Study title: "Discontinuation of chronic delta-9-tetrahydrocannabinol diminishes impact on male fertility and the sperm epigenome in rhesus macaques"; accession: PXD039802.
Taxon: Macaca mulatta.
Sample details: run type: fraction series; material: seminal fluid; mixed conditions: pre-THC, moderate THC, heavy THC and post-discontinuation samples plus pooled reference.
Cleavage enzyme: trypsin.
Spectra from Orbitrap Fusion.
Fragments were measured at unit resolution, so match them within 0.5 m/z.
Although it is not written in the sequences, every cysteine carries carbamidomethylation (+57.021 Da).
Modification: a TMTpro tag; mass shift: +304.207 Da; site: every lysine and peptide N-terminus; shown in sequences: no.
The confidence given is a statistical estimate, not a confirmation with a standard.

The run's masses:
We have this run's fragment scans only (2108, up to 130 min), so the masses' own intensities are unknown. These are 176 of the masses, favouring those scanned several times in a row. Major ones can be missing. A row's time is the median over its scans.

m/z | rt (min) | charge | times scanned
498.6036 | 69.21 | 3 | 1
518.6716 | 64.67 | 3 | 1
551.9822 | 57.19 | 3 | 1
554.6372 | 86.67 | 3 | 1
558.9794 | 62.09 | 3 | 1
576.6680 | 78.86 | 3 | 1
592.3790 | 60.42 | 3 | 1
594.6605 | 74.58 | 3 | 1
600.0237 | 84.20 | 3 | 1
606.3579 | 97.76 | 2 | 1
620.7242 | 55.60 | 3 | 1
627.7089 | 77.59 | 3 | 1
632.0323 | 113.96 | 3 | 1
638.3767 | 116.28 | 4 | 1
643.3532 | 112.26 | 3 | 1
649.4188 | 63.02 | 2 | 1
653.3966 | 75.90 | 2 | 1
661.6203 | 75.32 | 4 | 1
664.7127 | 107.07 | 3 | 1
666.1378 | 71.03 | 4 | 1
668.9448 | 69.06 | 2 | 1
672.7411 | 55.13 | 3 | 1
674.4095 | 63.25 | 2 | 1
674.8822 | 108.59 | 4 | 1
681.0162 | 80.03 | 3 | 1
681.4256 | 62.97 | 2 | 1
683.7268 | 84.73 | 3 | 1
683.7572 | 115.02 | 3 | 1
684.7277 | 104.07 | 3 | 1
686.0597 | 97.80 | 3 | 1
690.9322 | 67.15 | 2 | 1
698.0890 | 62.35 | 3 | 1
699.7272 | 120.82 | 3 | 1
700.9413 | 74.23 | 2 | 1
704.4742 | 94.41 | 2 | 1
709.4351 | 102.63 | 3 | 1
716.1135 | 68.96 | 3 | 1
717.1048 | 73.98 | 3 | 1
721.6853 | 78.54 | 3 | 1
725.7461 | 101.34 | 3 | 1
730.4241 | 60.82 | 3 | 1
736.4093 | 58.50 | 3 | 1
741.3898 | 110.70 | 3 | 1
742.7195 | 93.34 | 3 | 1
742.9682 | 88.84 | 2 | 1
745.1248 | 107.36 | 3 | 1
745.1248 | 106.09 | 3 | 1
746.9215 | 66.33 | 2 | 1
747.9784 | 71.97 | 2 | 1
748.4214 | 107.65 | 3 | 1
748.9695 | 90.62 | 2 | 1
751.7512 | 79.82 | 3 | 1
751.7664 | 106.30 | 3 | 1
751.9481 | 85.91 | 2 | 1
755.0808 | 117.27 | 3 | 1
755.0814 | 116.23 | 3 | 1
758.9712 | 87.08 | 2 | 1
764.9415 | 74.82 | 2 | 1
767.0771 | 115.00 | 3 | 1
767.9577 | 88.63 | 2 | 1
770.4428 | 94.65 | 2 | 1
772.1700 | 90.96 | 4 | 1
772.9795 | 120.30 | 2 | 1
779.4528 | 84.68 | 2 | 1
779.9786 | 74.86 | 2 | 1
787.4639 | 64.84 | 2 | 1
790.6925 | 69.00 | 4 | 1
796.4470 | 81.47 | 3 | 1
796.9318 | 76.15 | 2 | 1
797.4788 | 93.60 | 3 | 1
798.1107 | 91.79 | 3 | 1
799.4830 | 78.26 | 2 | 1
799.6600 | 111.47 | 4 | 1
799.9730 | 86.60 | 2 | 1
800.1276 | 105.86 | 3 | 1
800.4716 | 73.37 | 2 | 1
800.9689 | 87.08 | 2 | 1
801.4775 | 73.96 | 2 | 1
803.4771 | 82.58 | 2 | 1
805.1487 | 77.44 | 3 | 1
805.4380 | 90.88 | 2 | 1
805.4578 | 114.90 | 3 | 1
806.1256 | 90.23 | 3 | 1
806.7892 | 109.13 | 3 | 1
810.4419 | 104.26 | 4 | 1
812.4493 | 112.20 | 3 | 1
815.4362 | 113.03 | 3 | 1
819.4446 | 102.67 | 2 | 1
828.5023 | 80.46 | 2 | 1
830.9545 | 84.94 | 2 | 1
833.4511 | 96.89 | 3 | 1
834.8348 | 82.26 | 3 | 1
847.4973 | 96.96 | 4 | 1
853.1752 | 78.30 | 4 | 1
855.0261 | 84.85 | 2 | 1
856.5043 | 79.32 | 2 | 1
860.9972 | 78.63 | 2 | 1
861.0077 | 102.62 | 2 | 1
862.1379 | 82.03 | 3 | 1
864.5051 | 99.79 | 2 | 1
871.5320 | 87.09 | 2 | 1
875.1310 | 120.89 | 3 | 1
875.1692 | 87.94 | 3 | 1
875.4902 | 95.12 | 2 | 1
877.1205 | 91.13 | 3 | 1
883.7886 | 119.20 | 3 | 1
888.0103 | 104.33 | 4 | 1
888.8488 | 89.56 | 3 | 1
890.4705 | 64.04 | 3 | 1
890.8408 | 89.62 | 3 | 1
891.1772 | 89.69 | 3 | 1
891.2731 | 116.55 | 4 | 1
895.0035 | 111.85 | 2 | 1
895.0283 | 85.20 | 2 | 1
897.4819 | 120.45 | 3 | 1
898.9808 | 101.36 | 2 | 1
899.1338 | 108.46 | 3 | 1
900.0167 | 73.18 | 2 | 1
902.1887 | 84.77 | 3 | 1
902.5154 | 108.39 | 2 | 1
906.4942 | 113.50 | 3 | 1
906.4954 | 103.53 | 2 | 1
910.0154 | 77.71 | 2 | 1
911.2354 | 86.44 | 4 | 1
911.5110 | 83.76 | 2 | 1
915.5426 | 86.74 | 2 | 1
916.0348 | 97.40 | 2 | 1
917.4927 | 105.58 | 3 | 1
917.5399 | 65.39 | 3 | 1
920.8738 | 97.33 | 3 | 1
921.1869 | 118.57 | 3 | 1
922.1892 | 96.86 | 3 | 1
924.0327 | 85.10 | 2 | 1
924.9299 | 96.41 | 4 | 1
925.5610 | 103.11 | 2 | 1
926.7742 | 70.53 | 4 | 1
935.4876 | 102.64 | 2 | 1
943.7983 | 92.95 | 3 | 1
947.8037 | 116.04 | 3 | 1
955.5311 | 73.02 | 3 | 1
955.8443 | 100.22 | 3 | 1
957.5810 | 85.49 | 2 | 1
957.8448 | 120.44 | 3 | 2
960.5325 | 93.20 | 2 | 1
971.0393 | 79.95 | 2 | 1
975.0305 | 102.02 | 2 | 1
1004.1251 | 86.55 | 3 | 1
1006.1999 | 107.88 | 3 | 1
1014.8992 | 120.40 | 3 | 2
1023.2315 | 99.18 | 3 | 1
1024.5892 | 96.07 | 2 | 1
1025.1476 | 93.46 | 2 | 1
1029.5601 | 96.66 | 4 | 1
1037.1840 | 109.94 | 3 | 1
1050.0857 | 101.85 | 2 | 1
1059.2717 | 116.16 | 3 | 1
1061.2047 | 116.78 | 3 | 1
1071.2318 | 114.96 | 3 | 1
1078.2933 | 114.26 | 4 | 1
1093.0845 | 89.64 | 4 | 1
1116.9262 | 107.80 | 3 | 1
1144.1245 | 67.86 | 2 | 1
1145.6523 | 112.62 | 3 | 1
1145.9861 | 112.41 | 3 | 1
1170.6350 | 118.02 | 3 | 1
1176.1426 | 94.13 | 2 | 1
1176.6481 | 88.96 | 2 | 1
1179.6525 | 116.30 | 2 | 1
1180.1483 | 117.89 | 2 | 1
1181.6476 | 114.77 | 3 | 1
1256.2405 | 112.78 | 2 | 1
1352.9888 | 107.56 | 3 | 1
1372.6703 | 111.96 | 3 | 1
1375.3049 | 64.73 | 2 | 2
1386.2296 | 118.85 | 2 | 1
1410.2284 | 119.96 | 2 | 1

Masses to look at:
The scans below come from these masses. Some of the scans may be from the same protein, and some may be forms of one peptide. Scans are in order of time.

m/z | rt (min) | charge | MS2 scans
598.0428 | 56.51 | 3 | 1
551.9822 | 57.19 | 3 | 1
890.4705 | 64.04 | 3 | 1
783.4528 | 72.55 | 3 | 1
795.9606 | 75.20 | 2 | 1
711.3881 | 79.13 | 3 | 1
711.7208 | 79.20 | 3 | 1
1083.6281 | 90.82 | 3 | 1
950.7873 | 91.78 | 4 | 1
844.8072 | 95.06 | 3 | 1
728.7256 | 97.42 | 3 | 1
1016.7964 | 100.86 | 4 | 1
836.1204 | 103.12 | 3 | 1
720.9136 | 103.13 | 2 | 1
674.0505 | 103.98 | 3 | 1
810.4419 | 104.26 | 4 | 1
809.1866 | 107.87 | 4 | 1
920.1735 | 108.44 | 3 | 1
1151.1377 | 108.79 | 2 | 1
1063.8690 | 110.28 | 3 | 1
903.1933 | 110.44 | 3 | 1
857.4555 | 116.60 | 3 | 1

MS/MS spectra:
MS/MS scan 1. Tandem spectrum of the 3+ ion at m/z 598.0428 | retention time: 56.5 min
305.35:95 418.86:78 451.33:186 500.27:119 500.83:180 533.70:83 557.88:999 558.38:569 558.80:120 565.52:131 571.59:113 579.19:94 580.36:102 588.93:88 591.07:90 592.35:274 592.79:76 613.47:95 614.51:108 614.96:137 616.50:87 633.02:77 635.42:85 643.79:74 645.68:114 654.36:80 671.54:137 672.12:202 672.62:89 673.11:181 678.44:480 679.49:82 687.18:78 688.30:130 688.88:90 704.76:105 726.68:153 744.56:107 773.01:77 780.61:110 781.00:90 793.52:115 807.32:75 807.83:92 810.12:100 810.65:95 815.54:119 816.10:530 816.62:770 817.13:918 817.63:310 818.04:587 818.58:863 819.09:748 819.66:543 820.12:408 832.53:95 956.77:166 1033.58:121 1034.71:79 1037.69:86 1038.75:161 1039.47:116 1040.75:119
Peak annotations: 418.86 (b2++), 451.33 (y1+), 557.88 (b4++), 565.52 (y2+), 592.35 (prec-H2O+++), 614.51 (b5++), 671.54 (b6++), 678.44 (y3+), 679.49 (y3+ 13C), 793.52 (y4+), 818.58 (b2-H2O+), 956.77 (y5+)
Suggested sequence: KVYDLNK 98%

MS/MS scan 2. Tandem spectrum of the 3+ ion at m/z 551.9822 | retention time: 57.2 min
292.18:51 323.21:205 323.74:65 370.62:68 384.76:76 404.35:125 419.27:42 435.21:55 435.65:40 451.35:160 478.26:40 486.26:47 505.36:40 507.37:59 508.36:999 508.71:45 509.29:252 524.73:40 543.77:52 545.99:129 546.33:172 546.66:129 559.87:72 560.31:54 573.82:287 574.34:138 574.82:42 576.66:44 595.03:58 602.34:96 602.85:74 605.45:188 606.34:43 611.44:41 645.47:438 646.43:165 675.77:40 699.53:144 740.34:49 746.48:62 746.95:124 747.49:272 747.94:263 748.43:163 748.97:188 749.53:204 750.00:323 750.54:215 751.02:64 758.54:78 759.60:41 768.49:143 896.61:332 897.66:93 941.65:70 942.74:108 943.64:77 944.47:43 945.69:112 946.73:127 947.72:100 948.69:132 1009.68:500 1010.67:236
Peak annotations: 419.27 (b1+), 451.35 (y1+), 505.36 (b5++), 508.36 (y2+), 546.33 (prec-H2O+++), 573.82 (b6++), 602.34 (b7++), 605.45 (b2+), 606.34 (b2+ 13C), 645.47 (y3+), 646.43 (y3+ 13C), 750.54 (b3-H2O+), 758.54 (y4+), 759.60 (y4+ 13C), 768.49 (b3+), 896.61 (b4+), 897.66 (b4+ 13C), 1009.68 (b5+), 1010.67 (b5+ 13C)
Suggested sequence: NWYQLHGK 99%

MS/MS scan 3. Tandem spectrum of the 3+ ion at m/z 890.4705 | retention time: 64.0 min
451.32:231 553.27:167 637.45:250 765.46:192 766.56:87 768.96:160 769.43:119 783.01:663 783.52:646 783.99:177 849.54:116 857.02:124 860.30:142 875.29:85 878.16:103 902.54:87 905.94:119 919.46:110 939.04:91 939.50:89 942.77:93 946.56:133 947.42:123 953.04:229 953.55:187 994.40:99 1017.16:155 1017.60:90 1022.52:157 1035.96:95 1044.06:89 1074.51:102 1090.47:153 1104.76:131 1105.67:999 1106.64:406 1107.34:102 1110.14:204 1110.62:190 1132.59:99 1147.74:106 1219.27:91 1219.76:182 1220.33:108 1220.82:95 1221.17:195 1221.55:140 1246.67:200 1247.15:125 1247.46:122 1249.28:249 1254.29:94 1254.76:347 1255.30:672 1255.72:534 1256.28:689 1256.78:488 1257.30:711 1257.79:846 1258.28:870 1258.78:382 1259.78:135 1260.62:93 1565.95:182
Peak annotations: 451.32 (y1+), 553.27 (y7++), 637.45 (y3+), 765.46 (y4+), 766.56 (y4+ 13C), 769.43 (y8++), 783.01 (b8++), 849.54 (y9++), 860.30 (b10++), 953.04 (b11++), 1017.16 (b12++), 1105.67 (y7+), 1106.64 (y7+ 13C), 1110.14 (b14++), 1132.59 (b7+), 1147.74 (y14++)
Suggested sequence: ASFTCTCKPGWQGEK 99%

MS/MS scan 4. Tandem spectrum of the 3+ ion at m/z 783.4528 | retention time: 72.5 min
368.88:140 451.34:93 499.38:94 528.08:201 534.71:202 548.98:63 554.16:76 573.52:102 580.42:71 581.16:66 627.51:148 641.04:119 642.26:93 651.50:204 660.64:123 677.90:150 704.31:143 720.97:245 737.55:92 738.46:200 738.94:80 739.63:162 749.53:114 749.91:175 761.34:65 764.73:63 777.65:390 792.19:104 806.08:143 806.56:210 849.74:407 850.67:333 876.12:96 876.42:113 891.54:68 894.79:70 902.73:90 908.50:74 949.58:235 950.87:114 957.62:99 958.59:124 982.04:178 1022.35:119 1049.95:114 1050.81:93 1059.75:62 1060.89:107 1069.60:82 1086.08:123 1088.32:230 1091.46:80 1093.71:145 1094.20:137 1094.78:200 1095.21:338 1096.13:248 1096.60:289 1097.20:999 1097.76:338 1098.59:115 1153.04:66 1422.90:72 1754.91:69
Peak annotations: 451.34 (y1+), 499.38 (b3++), 528.08 (b4++), 534.71 (y7++), 580.42 (y2+), 641.04 (b6++), 651.50 (y3+), 720.97 (b7++), 737.55 (b1+), 738.46 (y4+), 749.53 (b8++), 777.65 (prec-H2O+++), 806.08 (b9++), 849.74 (b10++), 876.12 (b11-H2O++), 891.54 (y6-NH3+), 908.50 (y6+), 949.58 (b12++), 1422.90 (b7-H2O+)
Suggested sequence: KLFGPECGLSAEK 99%

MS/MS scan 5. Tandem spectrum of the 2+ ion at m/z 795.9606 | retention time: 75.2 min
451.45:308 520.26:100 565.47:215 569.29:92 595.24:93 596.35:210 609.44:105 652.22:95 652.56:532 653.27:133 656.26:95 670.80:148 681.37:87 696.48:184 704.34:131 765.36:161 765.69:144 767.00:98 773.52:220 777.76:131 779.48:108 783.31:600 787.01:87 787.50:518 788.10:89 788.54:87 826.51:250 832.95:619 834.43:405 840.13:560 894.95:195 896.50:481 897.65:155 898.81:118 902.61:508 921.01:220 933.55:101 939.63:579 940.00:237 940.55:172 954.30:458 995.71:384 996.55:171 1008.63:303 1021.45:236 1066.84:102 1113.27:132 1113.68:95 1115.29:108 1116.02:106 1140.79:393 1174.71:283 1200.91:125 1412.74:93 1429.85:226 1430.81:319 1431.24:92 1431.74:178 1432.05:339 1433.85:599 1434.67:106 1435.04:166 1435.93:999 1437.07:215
Peak annotations: 451.45 (y1+), 565.47 (y2+), 596.35 (b3+), 652.56 (y3+), 765.36 (y4+), 787.01 (prec-H2O++), 826.51 (b5+), 896.50 (y5+), 897.65 (y5+ 13C), 939.63 (b6+), 995.71 (y6+), 996.55 (y6+ 13C), 1008.63 (b7-H2O+), 1140.79 (b8+)
Suggested sequence: SGFVMLSNK 99%

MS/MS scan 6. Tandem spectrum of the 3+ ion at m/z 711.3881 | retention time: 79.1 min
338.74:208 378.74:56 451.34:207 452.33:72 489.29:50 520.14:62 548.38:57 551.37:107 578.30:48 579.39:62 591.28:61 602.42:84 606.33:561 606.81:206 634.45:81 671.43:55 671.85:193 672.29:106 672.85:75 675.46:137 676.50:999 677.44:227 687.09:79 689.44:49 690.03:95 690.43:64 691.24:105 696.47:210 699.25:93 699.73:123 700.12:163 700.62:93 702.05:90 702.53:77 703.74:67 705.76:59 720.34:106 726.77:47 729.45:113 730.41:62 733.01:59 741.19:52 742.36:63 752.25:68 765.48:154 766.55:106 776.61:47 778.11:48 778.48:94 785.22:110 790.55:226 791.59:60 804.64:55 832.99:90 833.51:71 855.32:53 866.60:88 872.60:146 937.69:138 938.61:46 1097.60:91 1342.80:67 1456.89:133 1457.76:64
Peak annotations: 338.74 (y3++), 451.34 (y1+), 452.33 (y1+ 13C), 489.29 (b2+), 579.39 (y2+), 602.42 (b3+), 606.33 (b9++), 671.85 (b10++), 675.46 (y10-H2O++), 676.50 (y3+), 677.44 (y3+ 13C), 765.48 (b4+), 790.55 (y4+), 791.59 (y4+ 13C), 866.60 (b5+), 937.69 (b6+), 938.61 (b6+ 13C), 1097.60 (b7+), 1342.80 (b10+), 1456.89 (b11+), 1457.76 (b11+ 13C)
Suggested sequence: LALYTACGGMNPQK 99%

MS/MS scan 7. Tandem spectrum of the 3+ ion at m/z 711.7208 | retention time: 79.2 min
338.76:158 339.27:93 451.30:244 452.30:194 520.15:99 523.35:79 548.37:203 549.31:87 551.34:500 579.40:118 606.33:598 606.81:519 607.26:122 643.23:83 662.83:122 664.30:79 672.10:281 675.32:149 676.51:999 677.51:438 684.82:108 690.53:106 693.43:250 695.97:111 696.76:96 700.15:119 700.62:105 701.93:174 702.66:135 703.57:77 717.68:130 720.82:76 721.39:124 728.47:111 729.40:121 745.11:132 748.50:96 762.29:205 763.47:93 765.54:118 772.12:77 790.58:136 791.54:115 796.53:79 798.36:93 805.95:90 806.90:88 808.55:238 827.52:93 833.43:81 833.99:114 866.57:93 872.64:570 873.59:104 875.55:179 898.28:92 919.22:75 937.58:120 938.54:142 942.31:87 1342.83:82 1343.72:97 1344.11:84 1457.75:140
Peak annotations: 338.76 (y3++), 451.30 (y1+), 579.40 (y2+), 606.33 (b9++), 672.10 (b10++), 676.51 (y3+), 677.51 (y3+ 13C), 684.82 (y10++), 765.54 (b4+), 790.58 (y4+), 866.57 (b5+), 937.58 (b6+), 1342.83 (b10+)
Suggested sequence: LALYTACGGMNPQK isolated at M+1 50%; alternatively LALYTACGGMN[Deamidated]PQK 50%

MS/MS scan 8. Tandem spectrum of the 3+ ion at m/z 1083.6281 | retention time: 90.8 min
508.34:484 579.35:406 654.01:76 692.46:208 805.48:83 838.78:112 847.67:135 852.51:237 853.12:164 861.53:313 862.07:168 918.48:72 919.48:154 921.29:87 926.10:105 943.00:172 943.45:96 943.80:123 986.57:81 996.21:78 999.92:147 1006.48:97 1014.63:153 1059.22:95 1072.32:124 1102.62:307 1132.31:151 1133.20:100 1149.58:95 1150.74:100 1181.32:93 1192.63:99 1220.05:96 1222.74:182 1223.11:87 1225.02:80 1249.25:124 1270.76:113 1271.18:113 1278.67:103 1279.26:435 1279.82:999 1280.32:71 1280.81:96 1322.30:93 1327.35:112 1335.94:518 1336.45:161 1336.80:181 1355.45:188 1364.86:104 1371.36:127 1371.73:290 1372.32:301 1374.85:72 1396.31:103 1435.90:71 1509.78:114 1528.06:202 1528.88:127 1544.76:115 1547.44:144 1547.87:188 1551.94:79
Peak annotations: 508.34 (y2+), 579.35 (y3+), 654.01 (b7++), 692.46 (y4+), 805.48 (y5+), 852.51 (b11-H2O++), 861.53 (b11++), 919.48 (y6+), 943.00 (b12++), 986.57 (b13++), 1102.62 (b5-H2O+), 1149.58 (y8+), 1222.74 (b17++), 1279.26 (b18++), 1335.94 (b19++), 1364.86 (y10+), 1371.73 (b20++), 1509.78 (y11-H2O+)
Suggested sequence: GVQKVVSQSSIYSQTENLIAGK 99%

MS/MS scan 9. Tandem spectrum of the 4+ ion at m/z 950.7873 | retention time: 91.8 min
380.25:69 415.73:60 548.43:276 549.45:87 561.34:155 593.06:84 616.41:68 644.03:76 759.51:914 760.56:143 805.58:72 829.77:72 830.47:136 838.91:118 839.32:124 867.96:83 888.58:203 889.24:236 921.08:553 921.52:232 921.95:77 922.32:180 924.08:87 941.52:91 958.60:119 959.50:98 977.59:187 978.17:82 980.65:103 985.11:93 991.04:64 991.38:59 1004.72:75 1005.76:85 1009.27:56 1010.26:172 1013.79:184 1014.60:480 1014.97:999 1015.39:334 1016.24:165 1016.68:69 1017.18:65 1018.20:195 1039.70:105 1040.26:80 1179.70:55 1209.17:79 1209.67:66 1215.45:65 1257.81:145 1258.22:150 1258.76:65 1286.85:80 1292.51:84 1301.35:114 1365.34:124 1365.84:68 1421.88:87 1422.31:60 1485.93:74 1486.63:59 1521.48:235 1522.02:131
Peak annotations: 380.25 (y4++), 415.73 (y5++), 548.43 (y2+), 549.45 (y2+ 13C), 644.03 (y9++), 759.51 (y4+), 760.56 (y4+ 13C), 805.58 (b5+), 830.47 (y5+), 888.58 (y11++), 921.08 (b14++), 924.08 (y12++), 941.52 (y6-NH3+), 958.60 (y6+), 977.59 (b15++ or a7+), 980.65 (y13++), 1005.76 (b7+), 1209.17 (y17++), 1257.81 (b18++), 1286.85 (y9+), 1292.51 (b19-H2O++), 1301.35 (b19++), 1365.34 (b20++), 1421.88 (b21++), 1485.93 (b22++), 1521.48 (b23++)
Suggested sequence: VVSQSSIYSQTENLIAGKSQIQAPNPK 99%

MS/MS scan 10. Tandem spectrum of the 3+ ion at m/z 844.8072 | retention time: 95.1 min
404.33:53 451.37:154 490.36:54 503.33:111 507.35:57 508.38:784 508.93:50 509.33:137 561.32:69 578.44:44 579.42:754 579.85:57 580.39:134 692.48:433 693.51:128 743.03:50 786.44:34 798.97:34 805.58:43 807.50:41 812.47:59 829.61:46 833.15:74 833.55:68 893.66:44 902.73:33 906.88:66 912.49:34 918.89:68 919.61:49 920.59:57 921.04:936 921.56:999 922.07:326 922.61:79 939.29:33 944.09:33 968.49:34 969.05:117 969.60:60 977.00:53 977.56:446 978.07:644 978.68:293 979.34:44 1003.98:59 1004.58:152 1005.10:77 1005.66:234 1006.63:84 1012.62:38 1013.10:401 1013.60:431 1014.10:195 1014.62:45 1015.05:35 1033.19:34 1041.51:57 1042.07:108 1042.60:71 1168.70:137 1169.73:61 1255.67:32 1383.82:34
Compared with scan 8, this peptide measures about 716.46 Da lighter. The peaks in common include scan 8's y2+, y3+, y4+ and y6+. Moved by the same mass, divided by the ion's charge: that scan's b18++ to 921.04 (b14++ here), b19++ to 977.56 (b15++ here), b20++ to 1013.10 (b16++ here).
Peak annotations: 404.33 (b1+), 451.37 (y1+), 490.36 (y2-H2O+), 503.33 (b2+), 508.38 (y2+), 579.42 (y3+), 692.48 (y4+), 693.51 (y4+ 13C), 743.03 (b11++), 807.50 (b12++), 919.61 (y6+), 921.04 (b14++), 977.56 (b15++), 1005.66 (b7+), 1006.63 (b7+ 13C), 1013.10 (b16++), 1168.70 (b8+), 1169.73 (b8+ 13C), 1255.67 (b9+), 1383.82 (b10+)
Suggested sequence: VVSQSSIYSQTENLIAGK 99%

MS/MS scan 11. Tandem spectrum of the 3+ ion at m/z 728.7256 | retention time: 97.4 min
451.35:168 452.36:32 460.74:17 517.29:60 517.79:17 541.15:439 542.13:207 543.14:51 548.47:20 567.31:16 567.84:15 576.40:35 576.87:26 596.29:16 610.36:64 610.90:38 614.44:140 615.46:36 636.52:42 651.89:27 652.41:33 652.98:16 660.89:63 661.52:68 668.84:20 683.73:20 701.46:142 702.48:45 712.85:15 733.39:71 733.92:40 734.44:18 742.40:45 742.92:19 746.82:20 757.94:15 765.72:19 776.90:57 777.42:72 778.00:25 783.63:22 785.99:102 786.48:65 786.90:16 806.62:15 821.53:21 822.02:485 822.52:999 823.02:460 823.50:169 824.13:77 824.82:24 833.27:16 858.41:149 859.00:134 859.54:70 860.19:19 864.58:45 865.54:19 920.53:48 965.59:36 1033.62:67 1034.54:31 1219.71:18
Peak annotations: 451.35 (y1+), 452.36 (y1+ 13C), 576.40 (y6++), 610.36 (b7++), 614.44 (y2+), 615.46 (y2+ 13C), 651.89 (b8-H2O++), 660.89 (b8++), 701.46 (y3+), 702.48 (y3+ 13C), 733.39 (b9-H2O++), 742.40 (b9++), 776.90 (b10-H2O++), 785.99 (b10++), 858.41 (b11-H2O++), 864.58 (y4+), 865.54 (y4+ 13C), 920.53 (b5+), 965.59 (y5+), 1033.62 (b6+), 1034.54 (b6+ 13C), 1219.71 (b7+)
Suggested sequence: VLCNEIWTYSYK 90%

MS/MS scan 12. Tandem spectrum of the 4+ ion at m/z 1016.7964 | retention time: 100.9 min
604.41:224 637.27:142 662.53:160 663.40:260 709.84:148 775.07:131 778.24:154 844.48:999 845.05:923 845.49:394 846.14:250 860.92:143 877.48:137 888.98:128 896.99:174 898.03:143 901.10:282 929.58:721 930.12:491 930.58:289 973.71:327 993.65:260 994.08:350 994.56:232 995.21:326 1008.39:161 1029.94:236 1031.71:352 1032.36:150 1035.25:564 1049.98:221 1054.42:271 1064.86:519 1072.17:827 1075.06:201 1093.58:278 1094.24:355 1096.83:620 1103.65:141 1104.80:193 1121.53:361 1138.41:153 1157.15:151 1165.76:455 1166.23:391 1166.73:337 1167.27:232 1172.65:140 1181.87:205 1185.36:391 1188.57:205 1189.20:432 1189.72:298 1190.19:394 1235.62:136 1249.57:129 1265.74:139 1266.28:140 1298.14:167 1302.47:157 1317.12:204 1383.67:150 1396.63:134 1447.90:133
Peak annotations: 604.41 (b3+), 844.48 (y7+), 901.10 (y13++), 929.58 (y14++), 973.71 (b6+), 993.65 (y15++), 1049.98 (y16++), 1093.58 (y17++), 1165.76 (y19++), 1172.65 (b8+), 1189.20 (b20++), 1265.74 (y21++), 1396.63 (y23++)
Suggested sequence: DIAQQLQATCTSLGSSIQGLPTNVKDQVQQAR 90%

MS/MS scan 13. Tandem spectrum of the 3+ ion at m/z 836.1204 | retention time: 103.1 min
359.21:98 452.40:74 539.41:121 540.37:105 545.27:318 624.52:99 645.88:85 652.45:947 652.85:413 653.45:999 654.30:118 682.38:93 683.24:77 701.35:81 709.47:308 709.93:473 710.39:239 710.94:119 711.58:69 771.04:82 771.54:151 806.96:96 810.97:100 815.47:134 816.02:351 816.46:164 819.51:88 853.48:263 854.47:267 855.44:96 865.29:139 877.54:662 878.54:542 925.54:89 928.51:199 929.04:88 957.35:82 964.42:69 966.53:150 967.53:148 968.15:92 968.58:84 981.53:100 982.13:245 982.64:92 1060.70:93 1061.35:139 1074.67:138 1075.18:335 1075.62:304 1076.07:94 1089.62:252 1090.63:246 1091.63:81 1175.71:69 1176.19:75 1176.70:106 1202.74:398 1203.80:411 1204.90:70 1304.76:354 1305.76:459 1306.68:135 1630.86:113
Peak annotations: 359.21 (y3+), 539.41 (b2+), 545.27 (y4+), 624.52 (a3+), 652.45 (b3+), 652.85 (y11++), 682.38 (y5+), 709.47 (y12++), 771.04 (b11++), 815.47 (y14++), 853.48 (y7+), 877.54 (b5+), 966.53 (y8+), 981.53 (b15++), 1074.67 (b16++), 1089.62 (b7+), 1202.74 (b8+), 1304.76 (y11+)
Suggested sequence: SFLPQPDLPQLIGNHWPSR 99%

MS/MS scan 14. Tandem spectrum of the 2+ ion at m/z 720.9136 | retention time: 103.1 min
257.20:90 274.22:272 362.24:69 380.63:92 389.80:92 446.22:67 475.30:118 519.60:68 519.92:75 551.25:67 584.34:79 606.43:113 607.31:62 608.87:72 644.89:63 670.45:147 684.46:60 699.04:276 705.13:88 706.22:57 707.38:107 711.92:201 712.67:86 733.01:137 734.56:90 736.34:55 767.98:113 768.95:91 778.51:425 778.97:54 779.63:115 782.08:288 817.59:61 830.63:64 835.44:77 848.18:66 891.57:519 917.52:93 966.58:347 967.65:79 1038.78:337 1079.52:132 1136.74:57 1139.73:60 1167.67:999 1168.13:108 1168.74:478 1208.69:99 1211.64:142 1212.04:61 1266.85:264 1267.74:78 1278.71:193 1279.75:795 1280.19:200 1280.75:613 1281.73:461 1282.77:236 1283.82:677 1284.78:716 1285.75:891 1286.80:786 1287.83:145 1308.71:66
Peak annotations: 257.20 (y2-NH3+), 274.22 (y2+), 362.24 (b1+), 475.30 (b2+), 606.43 (b3+), 707.38 (b4+), 711.92 (prec-H2O++), 734.56 (y6+), 778.51 (b5+), 817.59 (y7-H2O+), 835.44 (y7+), 891.57 (b6+), 966.58 (y8+), 967.65 (y8+ 13C), 1038.78 (b7+), 1079.52 (y9+), 1139.73 (a8+), 1167.67 (b8+), 1266.85 (b9+), 1267.74 (b9+ 13C)
Suggested sequence: GLMTALFEVR 99%

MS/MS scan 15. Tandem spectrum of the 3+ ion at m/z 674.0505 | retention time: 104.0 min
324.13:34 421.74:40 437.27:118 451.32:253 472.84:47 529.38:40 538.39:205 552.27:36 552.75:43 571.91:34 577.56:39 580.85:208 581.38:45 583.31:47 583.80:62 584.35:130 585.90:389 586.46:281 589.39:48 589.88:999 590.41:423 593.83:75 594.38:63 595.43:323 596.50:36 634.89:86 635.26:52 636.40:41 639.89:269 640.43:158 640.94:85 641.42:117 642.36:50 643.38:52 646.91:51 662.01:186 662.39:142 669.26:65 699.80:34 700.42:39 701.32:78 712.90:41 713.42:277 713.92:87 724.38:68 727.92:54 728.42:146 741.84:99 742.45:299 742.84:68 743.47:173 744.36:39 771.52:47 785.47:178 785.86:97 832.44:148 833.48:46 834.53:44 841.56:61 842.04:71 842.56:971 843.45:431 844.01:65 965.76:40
Peak annotations: 451.32 (y1+), 538.39 (y2+), 580.85 (y8-H2O++), 583.31 (b8++), 589.88 (y8++), 595.43 (y3+), 712.90 (y10++), 741.84 (b11++), 742.45 (y4+), 785.47 (b12++), 842.56 (b5+), 843.45 (b5+ 13C)
Suggested sequence: YGAFVPPELFGSK 99%

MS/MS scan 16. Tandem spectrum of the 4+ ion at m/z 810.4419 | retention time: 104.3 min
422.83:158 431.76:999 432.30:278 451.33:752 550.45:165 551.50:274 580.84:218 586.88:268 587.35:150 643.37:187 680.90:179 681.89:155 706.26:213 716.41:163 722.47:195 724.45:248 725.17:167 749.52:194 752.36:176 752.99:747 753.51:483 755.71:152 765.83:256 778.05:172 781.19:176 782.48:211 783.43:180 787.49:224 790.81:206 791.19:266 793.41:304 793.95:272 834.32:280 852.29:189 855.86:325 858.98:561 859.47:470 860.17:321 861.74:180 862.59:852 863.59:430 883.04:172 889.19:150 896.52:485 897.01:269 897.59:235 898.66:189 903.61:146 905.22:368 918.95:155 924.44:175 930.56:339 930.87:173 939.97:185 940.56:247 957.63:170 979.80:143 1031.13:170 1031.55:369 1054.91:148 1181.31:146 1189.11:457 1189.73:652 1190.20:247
Peak annotations: 431.76 (y5++), 451.33 (y1+), 550.45 (y2+), 724.45 (y11++), 752.99 (y12++), 858.98 (b13-H2O++), 862.59 (y5+), 863.59 (y5+ 13C), 896.52 (b14++), 903.61 (y15++), 939.97 (b15++), 957.63 (y6-H2O+), 1189.11 (b20++)
Suggested sequence: DIAQQLQATCTSLGSSIQGLPTNVK 90%

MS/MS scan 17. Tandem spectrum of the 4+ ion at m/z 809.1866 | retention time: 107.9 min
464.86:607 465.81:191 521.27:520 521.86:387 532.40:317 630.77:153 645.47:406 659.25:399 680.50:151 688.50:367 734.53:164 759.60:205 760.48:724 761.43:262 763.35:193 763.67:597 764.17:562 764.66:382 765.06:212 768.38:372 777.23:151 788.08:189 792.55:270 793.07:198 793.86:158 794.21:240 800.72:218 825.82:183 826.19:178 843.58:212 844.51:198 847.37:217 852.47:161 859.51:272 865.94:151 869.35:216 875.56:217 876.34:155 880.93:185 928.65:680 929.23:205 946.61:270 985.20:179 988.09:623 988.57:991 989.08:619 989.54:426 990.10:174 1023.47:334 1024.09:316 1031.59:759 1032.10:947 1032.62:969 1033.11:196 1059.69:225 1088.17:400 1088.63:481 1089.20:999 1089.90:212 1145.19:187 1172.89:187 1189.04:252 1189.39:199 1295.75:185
Peak annotations: 532.40 (b2+), 645.47 (b3+), 659.25 (y15+++), 680.50 (y5+), 760.48 (b4+), 761.43 (b4+ 13C), 763.67 (y18+++), 843.58 (y6+), 852.47 (b19+++), 859.51 (b5+), 946.61 (b6+), 988.09 (y15++), 1031.59 (y16++), 1059.69 (b7+), 1088.17 (y17++), 1172.89 (b8+)
Suggested sequence: NLIDVSLLSPEHLQYLNHYYQTIR 90%

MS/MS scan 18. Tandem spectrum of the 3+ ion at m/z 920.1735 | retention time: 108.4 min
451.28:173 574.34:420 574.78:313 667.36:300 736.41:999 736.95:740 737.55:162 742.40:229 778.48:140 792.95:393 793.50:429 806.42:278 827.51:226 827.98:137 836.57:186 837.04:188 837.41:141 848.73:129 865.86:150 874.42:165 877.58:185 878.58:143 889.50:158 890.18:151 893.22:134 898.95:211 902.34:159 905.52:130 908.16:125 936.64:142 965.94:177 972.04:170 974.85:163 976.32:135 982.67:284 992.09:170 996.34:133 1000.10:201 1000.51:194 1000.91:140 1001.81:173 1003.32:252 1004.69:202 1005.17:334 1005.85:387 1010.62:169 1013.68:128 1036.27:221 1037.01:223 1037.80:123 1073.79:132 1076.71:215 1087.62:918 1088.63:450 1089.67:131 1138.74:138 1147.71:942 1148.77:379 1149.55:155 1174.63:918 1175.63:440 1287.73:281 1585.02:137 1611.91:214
Peak annotations: 667.36 (y6-H2O+), 736.41 (b12++), 742.40 (y7+), 778.48 (b5+), 792.95 (b13++), 806.42 (y15++), 827.51 (b14-H2O++), 836.57 (b14++), 877.58 (b6+), 889.50 (y8+), 1000.10 (b17-H2O++), 1010.62 (y20-H2O++), 1076.71 (b8+), 1087.62 (y10+), 1088.63 (y10+ 13C), 1147.71 (b9+), 1148.77 (b9+ 13C), 1174.63 (y11+), 1175.63 (y11+ 13C), 1287.73 (y12+), 1585.02 (b13+), 1611.91 (y15+)
Suggested sequence: IFGVGVAQAPQVLSPTFGAQDPVR 90%

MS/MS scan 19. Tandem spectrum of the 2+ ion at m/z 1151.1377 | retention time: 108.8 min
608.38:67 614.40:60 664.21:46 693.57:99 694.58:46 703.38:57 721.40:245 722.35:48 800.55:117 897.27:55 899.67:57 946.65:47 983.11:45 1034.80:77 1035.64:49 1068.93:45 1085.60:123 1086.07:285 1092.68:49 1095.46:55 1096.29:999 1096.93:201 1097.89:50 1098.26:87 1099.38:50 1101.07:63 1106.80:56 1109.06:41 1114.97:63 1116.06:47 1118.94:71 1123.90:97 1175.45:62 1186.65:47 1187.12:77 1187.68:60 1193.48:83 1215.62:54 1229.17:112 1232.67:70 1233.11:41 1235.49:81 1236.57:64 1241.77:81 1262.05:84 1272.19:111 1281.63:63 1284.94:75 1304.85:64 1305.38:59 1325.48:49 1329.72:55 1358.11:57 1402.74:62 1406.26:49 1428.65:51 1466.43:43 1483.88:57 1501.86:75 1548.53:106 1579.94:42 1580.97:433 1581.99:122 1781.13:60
Peak annotations: 608.38 (b3+), 614.40 (y2+), 693.57 (a4+), 703.38 (b4-H2O+), 721.40 (b4+), 722.35 (b4+ 13C), 800.55 (y3+ or b5-H2O+), 899.67 (y4+), 1085.60 (y5+), 1186.65 (y6+), 1402.74 (b10+), 1501.86 (b11+), 1580.97 (y10+), 1581.99 (y10+ 13C), 1781.13 (y12+)
Suggested sequence: SESLPPVTTWVWYK 99%

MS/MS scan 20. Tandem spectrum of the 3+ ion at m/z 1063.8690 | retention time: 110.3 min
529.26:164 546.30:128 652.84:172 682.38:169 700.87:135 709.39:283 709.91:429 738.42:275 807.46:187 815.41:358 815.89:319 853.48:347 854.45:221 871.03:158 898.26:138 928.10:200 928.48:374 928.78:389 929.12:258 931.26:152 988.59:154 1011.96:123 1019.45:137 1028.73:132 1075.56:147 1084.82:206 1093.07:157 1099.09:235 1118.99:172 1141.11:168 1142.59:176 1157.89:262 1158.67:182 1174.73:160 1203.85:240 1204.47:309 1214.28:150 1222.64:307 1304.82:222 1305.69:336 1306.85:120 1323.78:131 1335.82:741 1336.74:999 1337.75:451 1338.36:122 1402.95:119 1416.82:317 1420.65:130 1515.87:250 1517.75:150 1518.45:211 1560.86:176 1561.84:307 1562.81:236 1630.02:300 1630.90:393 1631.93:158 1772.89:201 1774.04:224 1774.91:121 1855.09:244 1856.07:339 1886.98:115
Against scan 13, this peptide measures about 683.25 Da heavier. Shared peaks include scan 13's y5+, y7+, y11+, y11++, y12++ and y14++. Moved by the same mass: that scan's b2+ to 1222.64 (b7+ here), b3+ to 1335.82 (b8+ here), b5+ to 1560.86 (b10+ here), b7+ to 1772.89 (b12+ here).
Peak annotations: 652.84 (y11++), 682.38 (y5+), 709.39 (y12++), 738.42 (b3+), 807.46 (b4-H2O+), 815.41 (y14++), 853.48 (y7+), 854.45 (y7+ 13C), 928.48 (y16++), 988.59 (b5+), 1075.56 (b6+), 1222.64 (b7+), 1304.82 (y11+), 1335.82 (b8+), 1515.87 (y13-NH3+), 1560.86 (b10+), 1630.02 (y14+), 1772.89 (b12+), 1774.04 (b12+ 13C), 1855.09 (y16+), 1856.07 (y16+ 13C)
Suggested sequence: CCISYSFLPQPDLPQLIGNHWPSR 90%

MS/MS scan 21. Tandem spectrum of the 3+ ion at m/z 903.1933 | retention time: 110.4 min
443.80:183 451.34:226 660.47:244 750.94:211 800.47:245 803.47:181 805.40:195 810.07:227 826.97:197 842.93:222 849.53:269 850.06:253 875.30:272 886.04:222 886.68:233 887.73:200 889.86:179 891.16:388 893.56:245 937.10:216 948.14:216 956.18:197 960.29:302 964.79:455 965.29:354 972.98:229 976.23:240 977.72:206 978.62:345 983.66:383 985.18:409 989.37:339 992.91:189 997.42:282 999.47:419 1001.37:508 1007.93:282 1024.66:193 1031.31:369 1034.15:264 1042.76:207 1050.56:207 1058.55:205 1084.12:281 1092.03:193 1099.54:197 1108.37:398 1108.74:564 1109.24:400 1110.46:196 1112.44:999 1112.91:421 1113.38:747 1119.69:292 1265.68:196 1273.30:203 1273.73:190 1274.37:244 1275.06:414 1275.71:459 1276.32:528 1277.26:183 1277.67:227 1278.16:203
Peak annotations: no assignments
Suggested sequence: not identified

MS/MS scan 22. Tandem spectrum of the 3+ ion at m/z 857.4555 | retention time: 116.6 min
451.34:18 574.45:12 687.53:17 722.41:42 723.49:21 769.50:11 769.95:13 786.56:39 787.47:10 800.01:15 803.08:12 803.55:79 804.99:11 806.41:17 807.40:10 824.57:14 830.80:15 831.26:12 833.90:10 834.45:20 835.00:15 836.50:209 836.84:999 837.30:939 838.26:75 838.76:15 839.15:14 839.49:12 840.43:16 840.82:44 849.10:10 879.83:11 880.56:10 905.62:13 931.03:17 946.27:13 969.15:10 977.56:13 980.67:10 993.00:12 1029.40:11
Peak annotations: no assignments
Suggested sequence: unassigned

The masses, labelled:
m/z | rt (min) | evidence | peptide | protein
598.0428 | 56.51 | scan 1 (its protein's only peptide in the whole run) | KVYDLNK | MED17 (rests on one peptide)
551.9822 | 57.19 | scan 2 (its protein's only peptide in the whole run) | NWYQLHGK | FAS (rests on one peptide)
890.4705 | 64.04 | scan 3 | ASFTCTCKPGWQGEK | a variant or close relative of PROS1
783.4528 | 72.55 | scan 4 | KLFGPECGLSAEK | a variant or close relative of FUNDC2
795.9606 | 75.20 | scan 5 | SGFVMLSNK | PROS1
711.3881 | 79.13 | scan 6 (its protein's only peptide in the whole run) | LALYTACGGMNPQK | ME1 (rests on one peptide)
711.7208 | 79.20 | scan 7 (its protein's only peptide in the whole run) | LALYTACGGMNPQK isolated at M+1 (uncertain) | ME1 (rests on one peptide)
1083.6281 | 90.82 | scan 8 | GVQKVVSQSSIYSQTENLIAGK | Semenogelin II (A0A5F8AN13)
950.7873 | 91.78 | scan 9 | VVSQSSIYSQTENLIAGKSQIQAPNPK | Semenogelin II (A0A5F8AN13)
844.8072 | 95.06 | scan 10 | VVSQSSIYSQTENLIAGK | Semenogelin II (A0A5F8AN13)
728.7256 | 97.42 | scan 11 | VLCNEIWTYSYK | FOLR1
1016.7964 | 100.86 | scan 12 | DIAQQLQATCTSLGSSIQGLPTNVKDQVQQAR | PLIN3
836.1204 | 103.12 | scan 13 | SFLPQPDLPQLIGNHWPSR | DEFB132
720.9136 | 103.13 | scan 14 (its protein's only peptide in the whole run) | GLMTALFEVR | KIAA1549 (F7HS00) (rests on one peptide)
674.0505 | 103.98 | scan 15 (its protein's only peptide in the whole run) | YGAFVPPELFGSK | PLA2G4D (rests on one peptide)
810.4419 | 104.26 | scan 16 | DIAQQLQATCTSLGSSIQGLPTNVK | PLIN3
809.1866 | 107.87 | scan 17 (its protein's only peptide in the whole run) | NLIDVSLLSPEHLQYLNHYYQTIR | XPNPEP2 (rests on one peptide)
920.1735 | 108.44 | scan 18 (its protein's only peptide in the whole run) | IFGVGVAQAPQVLSPTFGAQDPVR | SCRN2 (rests on one peptide)
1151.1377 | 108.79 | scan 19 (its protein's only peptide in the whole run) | SESLPPVTTWVWYK | BSG (rests on one peptide)
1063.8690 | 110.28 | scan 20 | CCISYSFLPQPDLPQLIGNHWPSR | DEFB132
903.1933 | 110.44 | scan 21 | unlabelled | -
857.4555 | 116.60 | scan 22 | unlabelled | -

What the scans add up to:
- Scans 3 and 5: 2 peptides of Vitamin K-dependent protein S (PROS1, Q28520) or of its close relatives.
- Scans 8, 9 and 10: 3 peptides of Semenogelin II (A0A5F8AN13). These scans cover residues 658-688 of its 756 residues.
- Scans 12 and 16: 2 peptides of Perilipin (PLIN3, A0A5F7ZAS1). These scans cover residues 372-403 of its 474 residues.
- Scans 13 and 20: 2 peptides of Beta-defensin (DEFB132, A0A5F7ZRE1). These scans cover residues 55-78 of its 95 residues.